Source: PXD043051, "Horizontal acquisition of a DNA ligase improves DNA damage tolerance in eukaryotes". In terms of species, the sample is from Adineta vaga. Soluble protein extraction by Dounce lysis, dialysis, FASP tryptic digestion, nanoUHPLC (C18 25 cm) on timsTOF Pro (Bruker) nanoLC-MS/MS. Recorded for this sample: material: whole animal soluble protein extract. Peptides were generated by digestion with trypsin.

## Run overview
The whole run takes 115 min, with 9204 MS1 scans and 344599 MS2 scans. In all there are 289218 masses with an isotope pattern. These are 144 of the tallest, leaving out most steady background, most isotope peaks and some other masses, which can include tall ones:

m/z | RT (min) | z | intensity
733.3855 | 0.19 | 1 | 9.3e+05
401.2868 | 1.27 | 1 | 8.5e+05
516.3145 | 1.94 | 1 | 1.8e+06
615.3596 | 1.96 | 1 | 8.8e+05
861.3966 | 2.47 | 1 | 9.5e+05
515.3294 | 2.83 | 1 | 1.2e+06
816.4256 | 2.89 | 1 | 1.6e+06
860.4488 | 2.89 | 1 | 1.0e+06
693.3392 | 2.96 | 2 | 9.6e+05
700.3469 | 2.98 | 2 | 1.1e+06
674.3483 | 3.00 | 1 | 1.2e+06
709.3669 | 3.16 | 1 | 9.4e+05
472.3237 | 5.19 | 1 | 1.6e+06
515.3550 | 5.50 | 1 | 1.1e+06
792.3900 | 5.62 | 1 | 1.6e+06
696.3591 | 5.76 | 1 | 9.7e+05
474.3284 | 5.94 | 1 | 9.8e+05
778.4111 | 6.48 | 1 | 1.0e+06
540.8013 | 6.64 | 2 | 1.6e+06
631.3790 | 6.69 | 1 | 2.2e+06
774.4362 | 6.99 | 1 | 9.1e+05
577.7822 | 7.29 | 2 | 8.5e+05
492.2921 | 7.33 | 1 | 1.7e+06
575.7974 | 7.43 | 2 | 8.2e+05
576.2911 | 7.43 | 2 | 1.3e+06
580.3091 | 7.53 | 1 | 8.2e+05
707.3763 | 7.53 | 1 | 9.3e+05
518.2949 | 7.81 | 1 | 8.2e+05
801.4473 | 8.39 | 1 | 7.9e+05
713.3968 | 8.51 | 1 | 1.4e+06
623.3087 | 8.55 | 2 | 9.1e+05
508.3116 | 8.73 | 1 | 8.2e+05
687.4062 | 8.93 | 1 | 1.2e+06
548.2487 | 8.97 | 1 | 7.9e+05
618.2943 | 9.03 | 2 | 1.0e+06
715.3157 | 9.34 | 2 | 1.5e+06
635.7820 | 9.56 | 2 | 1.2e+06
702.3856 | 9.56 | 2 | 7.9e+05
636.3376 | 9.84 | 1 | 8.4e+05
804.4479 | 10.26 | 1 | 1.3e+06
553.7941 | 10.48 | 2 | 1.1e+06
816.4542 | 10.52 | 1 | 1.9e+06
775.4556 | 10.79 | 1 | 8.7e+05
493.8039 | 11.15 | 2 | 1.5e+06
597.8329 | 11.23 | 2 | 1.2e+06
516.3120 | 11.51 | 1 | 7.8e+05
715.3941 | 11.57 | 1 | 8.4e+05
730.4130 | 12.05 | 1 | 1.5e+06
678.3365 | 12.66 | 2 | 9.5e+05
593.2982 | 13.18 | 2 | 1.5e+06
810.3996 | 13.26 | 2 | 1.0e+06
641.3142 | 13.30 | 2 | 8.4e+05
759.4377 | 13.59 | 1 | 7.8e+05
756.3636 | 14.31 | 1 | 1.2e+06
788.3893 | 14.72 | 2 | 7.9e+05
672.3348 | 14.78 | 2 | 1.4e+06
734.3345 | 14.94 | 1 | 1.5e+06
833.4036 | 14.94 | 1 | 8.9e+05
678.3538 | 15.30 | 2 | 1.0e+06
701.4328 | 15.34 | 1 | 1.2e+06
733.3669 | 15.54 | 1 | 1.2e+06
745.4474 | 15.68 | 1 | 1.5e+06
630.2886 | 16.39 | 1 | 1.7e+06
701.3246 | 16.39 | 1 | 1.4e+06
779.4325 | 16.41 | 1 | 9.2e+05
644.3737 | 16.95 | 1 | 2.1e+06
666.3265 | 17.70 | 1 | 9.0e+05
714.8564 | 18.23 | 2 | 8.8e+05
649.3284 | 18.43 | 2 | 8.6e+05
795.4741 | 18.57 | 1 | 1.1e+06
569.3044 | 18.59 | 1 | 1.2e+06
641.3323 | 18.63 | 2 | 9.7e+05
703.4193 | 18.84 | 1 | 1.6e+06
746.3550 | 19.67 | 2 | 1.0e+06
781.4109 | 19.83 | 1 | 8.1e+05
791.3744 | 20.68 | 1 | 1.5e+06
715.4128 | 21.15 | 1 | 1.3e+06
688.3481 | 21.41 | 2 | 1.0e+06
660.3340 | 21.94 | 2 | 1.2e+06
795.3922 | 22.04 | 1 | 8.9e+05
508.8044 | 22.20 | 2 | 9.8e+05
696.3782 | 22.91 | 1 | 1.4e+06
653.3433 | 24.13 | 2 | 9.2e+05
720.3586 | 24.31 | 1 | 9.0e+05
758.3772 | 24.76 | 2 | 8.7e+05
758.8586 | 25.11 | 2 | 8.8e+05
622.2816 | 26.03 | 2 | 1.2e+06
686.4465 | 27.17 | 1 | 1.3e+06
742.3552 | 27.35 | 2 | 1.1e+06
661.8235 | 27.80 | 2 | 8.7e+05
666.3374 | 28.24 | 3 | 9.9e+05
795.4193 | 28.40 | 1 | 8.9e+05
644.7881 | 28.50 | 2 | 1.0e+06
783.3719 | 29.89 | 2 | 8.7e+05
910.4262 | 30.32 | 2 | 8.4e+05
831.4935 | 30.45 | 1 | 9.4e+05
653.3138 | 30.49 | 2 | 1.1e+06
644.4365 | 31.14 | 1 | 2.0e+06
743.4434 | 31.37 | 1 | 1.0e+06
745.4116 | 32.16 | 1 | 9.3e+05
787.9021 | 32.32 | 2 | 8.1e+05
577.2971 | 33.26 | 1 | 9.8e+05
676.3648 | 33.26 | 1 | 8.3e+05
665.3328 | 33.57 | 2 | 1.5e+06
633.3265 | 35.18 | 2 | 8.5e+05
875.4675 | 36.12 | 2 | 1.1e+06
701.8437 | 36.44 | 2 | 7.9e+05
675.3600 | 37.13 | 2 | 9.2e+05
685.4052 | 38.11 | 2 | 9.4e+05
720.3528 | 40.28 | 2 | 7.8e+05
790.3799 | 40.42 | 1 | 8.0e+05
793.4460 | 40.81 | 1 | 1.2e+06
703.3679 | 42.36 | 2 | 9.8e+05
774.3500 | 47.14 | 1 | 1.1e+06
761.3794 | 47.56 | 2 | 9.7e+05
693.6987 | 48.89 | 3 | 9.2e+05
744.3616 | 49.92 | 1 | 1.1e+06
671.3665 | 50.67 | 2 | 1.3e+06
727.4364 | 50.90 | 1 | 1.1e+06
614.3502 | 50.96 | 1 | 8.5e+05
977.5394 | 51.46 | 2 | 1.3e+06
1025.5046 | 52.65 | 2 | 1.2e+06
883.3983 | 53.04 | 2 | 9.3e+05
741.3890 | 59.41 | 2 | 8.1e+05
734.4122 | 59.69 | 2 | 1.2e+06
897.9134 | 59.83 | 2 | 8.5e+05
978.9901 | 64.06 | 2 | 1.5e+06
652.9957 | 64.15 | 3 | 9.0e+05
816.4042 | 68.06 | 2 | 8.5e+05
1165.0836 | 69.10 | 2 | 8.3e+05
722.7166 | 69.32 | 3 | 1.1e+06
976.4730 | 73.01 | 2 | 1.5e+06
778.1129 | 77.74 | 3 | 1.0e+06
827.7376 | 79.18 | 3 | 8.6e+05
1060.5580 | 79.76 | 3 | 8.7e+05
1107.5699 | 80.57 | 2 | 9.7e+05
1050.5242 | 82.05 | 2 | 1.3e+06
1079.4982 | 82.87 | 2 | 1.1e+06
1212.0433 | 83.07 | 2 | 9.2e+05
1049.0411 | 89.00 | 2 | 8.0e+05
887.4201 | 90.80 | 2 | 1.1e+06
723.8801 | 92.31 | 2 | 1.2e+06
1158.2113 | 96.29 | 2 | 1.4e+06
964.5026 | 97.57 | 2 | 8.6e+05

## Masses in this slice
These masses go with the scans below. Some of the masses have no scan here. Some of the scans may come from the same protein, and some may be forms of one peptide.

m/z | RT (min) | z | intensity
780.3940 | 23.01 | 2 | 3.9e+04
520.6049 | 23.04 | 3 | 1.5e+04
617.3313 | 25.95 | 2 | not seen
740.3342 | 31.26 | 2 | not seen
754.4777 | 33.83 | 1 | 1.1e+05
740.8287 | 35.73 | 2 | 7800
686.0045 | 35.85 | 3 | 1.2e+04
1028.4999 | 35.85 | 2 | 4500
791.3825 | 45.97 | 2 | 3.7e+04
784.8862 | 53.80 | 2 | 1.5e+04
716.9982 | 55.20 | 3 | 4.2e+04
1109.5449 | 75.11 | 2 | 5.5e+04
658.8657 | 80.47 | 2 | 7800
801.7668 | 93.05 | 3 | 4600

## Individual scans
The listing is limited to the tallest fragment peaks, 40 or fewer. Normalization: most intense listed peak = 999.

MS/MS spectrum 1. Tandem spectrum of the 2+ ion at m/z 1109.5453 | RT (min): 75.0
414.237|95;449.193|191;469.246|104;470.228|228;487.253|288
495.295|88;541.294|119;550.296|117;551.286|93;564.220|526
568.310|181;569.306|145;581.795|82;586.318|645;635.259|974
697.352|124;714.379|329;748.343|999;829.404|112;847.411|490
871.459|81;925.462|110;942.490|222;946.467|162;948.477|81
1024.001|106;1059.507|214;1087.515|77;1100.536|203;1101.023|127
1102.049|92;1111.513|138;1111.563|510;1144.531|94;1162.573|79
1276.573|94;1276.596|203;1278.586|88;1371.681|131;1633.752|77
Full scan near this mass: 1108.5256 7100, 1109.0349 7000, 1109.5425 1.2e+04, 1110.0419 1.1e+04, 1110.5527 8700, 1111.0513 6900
Annotated peaks: 449.19 y3, 564.22 y4, 635.26 y5, 847.41 y7, 946.47 y8, 1276.60 y11, 487.25 b5, 942.49 b9, 1371.68 b13, 829.40 y7-H2O, 1144.53 y10-NH3, 469.25 b5-H2O, 470.23 b5-NH3, 925.46 b9-NH3, 1100.54 precursor-H2O++, 1101.02 precursor-NH3++
Candidates, best first:
1. ATSNLIQDVDQSVLVADNC(cam)R [85%]

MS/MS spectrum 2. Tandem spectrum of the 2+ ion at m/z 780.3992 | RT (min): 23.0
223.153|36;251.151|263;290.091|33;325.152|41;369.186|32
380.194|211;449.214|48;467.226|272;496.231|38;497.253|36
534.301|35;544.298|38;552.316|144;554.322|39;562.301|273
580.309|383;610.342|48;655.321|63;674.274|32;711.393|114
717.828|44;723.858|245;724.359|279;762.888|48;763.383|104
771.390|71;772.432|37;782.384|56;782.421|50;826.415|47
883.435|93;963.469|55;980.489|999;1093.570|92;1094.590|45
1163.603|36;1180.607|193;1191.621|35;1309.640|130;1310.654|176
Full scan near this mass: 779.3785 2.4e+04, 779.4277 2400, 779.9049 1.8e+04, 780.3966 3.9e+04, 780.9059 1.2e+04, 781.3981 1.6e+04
Annotated peaks: no ion series assigned
Candidates, best first: none found

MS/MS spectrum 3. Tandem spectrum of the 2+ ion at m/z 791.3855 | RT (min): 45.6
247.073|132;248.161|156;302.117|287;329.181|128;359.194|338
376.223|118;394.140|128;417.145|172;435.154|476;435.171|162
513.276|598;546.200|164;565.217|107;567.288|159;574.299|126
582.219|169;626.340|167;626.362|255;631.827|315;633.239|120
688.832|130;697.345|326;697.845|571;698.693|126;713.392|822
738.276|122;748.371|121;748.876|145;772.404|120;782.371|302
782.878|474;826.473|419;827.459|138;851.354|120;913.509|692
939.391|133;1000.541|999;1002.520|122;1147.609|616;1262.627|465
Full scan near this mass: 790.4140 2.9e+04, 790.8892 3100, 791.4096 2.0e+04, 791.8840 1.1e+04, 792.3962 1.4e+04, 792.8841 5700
Annotated peaks: 248.16 y2, 376.22 y3, 513.28 y4, 626.36 y5, 713.39 y6, 826.47 y7, 913.51 y8, 1000.54 y9, 1147.61 y10, 574.30 y10++, 1262.63 y11, 631.83 y11++, 697.35 y12++, 435.15 b4, 582.22 b5, 359.19 y3-NH3, 688.83 y12-NH3++, 302.12 b3-H2O, 417.15 b4-H2O, 738.28 b7-H2O, 851.35 b8-H2O, 782.37 precursor-H2O++, 782.88 precursor-NH3++, 247.07 internal MD, 394.14 internal MDF
Candidates, best first:
1. STMDFSSLSLHQTK [99%]

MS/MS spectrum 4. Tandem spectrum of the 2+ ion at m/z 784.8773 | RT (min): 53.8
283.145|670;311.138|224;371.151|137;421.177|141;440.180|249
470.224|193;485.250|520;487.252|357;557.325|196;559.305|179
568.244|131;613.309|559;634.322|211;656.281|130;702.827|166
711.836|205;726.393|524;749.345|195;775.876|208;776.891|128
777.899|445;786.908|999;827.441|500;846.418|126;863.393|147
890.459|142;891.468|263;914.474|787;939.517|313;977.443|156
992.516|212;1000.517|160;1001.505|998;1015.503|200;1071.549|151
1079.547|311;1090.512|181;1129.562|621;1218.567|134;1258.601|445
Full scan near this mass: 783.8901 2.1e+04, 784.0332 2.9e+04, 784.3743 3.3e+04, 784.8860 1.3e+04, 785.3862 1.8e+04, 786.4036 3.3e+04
Annotated peaks: 485.25 y3, 613.31 y4, 726.39 y5, 827.44 y6, 914.47 y7, 1001.51 y8, 1129.56 y9, 1258.60 y10, 311.14 b2, 440.18 b3, 568.24 b4, 702.83 y11-NH3++, 283.15 a2
Candidates, best first:
1. FYEQSSTLQYFR [99%]

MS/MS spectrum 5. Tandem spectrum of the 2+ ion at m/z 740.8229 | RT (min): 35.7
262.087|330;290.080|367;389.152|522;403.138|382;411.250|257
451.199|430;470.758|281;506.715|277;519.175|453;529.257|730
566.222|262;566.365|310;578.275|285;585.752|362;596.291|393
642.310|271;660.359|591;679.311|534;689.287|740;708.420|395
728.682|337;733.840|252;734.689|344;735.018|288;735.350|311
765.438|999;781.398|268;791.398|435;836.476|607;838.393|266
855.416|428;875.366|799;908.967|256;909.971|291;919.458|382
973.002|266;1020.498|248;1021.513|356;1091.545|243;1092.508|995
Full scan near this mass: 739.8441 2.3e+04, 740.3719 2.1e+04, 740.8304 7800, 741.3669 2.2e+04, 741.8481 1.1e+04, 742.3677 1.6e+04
Annotated peaks: 451.20 y4, 566.22 y5, 679.31 y6, 1092.51 y10, 596.29 y11++, 290.08 b2, 389.15 b3, 262.09 a2
Candidates, best first:
1. C(cam)EVN(deam)GQILDSC(cam)GK [65%]
2. C(cam)EVNGQ(deam)ILDSC(cam)GK [10%]
Too few site-determining ions to place the modification firmly.

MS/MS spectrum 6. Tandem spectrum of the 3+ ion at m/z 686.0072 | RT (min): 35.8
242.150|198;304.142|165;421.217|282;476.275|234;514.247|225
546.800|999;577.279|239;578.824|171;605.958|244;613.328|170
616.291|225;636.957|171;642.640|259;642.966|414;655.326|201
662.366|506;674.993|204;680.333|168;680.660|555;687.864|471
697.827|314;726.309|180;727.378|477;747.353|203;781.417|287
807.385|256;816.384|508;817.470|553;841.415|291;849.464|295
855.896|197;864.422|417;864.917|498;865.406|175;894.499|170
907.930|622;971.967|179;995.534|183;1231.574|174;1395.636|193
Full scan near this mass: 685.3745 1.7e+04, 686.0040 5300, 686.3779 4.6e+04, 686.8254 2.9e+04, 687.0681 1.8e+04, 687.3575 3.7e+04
Annotated peaks: 476.28 y4, 613.33 y5, 727.38 y6, 841.42 y7, 421.22 y7++, 514.25 y9++, 1231.57 y11, 616.29 y11++, 697.83 y12++, 747.35 y13++, 864.42 y15++, 907.93 y16++, 971.97 y17++, 242.15 b2, 662.37 b6, 807.39 y14-NH3++, 855.90 y15-NH3++, 680.33 precursor-NH3+++, 864.92 y15++ 13C
Candidates, best first:
1. LQSPHVYGFGENNHDTLK [99%]

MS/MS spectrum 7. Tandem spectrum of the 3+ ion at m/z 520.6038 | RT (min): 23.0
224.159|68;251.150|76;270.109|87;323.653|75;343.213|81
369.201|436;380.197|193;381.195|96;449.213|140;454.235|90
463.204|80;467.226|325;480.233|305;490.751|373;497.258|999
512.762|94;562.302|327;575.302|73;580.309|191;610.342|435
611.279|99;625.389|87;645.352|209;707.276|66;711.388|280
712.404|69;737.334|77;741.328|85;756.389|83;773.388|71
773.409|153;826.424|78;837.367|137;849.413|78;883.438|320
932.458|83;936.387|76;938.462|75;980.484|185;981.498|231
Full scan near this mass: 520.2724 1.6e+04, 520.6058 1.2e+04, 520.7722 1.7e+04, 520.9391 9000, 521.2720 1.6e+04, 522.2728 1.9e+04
Annotated peaks: no ion series assigned
Candidates, best first: not identified

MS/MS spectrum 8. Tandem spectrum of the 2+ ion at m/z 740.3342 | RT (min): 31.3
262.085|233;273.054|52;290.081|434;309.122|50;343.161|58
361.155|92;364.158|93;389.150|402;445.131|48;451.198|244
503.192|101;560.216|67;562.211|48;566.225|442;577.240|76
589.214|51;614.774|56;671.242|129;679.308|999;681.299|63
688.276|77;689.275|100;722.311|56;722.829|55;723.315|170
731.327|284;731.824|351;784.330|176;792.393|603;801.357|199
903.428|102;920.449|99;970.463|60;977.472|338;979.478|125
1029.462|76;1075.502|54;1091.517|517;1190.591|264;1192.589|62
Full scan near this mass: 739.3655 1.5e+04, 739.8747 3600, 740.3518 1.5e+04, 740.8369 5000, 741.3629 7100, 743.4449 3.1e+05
Annotated peaks: 451.20 y4, 566.23 y5, 679.31 y6, 792.39 y7, 920.45 y8, 977.47 y9, 1091.52 y10, 1190.59 y11, 290.08 b2, 389.15 b3, 503.19 b4, 560.22 b5, 688.28 b6, 801.36 b7, 1029.46 b9, 903.43 y8-NH3, 671.24 b6-NH3, 784.33 b7-NH3, 262.09 a2, 361.16 a3, 731.33 precursor-H2O++, 731.82 precursor-NH3++, 343.16 internal EVN
Candidates, best first:
1. C(cam)EVNGQILDSC(cam)GK [99%]

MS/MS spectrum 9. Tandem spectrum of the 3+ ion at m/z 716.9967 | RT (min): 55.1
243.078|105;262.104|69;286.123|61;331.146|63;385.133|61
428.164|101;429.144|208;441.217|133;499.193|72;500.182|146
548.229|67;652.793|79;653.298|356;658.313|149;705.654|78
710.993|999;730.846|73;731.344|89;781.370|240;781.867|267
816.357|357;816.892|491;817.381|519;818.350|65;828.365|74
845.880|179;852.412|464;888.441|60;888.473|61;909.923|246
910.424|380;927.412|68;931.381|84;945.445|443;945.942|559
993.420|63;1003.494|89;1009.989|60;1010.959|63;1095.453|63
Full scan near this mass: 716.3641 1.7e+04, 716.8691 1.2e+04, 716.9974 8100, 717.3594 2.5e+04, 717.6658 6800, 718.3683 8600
Annotated peaks: no ion series assigned
Candidates, best first: not identified

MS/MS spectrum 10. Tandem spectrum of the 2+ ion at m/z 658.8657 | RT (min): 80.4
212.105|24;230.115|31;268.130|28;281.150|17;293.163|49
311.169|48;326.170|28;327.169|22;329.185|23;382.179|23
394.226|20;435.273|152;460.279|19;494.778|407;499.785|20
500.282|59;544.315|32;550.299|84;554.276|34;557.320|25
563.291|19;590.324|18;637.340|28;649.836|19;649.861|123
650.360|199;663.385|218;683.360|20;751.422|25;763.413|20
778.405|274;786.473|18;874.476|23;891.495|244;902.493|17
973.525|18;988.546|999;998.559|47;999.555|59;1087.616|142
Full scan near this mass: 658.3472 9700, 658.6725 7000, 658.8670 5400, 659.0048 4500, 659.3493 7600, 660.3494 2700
Annotated peaks: 435.27 y3, 550.30 y4, 663.39 y5, 778.41 y6, 891.50 y7, 988.55 y8, 494.78 y8++, 1087.62 y9, 544.32 y9++, 230.12 b2, 329.19 b3, 874.48 y7-NH3, 212.11 b2-H2O, 311.17 b3-H2O, 649.86 precursor-H2O++, 650.36 precursor-NH3++, 326.17 internal PLD
Candidates, best first:
1. QTVPLDLDFLR [99%]

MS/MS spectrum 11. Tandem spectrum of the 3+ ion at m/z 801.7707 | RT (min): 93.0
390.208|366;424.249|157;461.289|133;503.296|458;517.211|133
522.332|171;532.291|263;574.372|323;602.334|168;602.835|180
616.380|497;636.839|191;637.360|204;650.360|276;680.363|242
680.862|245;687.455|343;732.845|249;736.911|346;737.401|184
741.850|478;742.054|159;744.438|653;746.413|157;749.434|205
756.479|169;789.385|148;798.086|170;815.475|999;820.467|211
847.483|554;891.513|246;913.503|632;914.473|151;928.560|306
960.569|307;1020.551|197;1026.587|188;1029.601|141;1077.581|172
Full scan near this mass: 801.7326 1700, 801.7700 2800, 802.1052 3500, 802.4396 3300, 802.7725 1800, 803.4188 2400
Annotated peaks: 522.33 y4, 637.36 y5, 913.50 y7, 1026.59 y8, 461.29 b4, 574.37 b5, 687.46 b6, 847.48 b7, 424.25 b7++, 960.57 b8, 602.33 b10++, 636.84 b11-H2O++, 680.36 b12-H2O++, 680.86 b12-NH3++, 736.91 b13-H2O++, 737.40 b13-NH3++, 517.21 internal C(cam)IQD, 602.84 b10++ 13C
Candidates, best first:
1. LHPLILC(cam)IQDSSILYDYIVK [99%]

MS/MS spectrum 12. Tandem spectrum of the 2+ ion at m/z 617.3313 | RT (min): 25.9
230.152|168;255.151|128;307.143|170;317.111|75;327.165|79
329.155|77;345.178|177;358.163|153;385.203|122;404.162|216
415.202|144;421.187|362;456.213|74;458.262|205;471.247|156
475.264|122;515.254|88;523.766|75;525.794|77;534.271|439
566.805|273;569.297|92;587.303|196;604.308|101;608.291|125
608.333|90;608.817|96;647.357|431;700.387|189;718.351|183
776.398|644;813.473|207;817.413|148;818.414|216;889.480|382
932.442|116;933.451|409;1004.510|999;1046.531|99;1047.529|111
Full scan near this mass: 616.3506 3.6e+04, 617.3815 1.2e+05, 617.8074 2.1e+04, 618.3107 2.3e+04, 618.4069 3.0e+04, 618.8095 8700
Annotated peaks: no ion series assigned
Candidates, best first: unknown

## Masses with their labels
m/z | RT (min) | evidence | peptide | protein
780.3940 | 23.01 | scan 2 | unknown | -
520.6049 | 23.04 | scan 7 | unknown | -
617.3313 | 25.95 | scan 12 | unknown | -
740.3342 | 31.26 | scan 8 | C(cam)EVNGQILDSC(cam)GK | Huntingtin-interacting protein 1 (A0A815KPT8)
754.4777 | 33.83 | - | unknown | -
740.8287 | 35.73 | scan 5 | C(cam)EVN(deam)GQILDSC(cam)GK (uncertain) | Huntingtin-interacting protein 1 (A0A815KPT8), if the peptide is right
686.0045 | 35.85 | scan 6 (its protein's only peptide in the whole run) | LQSPHVYGFGENNHDTLK | Maltase (A0A814FYS6) (rests on one peptide)
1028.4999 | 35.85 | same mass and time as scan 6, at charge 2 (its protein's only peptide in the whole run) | LQSPHVYGFGENNHDTLK | Maltase (A0A814FYS6) (rests on one peptide)
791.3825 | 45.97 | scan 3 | STMDFSSLSLHQTK | Huntingtin-interacting protein 1 (A0A815KPT8)
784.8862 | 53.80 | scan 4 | FYEQSSTLQYFR | Huntingtin-interacting protein 1 (A0A815KPT8)
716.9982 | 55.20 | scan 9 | unknown | -
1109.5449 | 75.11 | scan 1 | ATSNLIQDVDQSVLVADNC(cam)R | Huntingtin-interacting protein 1 (A0A815KPT8)
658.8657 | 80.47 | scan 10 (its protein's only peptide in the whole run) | QTVPLDLDFLR | Uncharacterized protein (A0A814IVV9) (rests on one peptide)
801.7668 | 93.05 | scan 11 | LHPLILC(cam)IQDSSILYDYIVK | Huntingtin-interacting protein 1 (A0A815KPT8)

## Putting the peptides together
- Scans 1, 3, 4, 8 and 11: 5 peptides of Huntingtin-interacting protein 1 (QVE165_LOCUS36490, A0A815KPT8, Adineta steineri). These scans cover residues 222-241, 272-283, 824-843, 936-948 and 1083-1096 of its 1240 residues. Scan 5 may belong here too.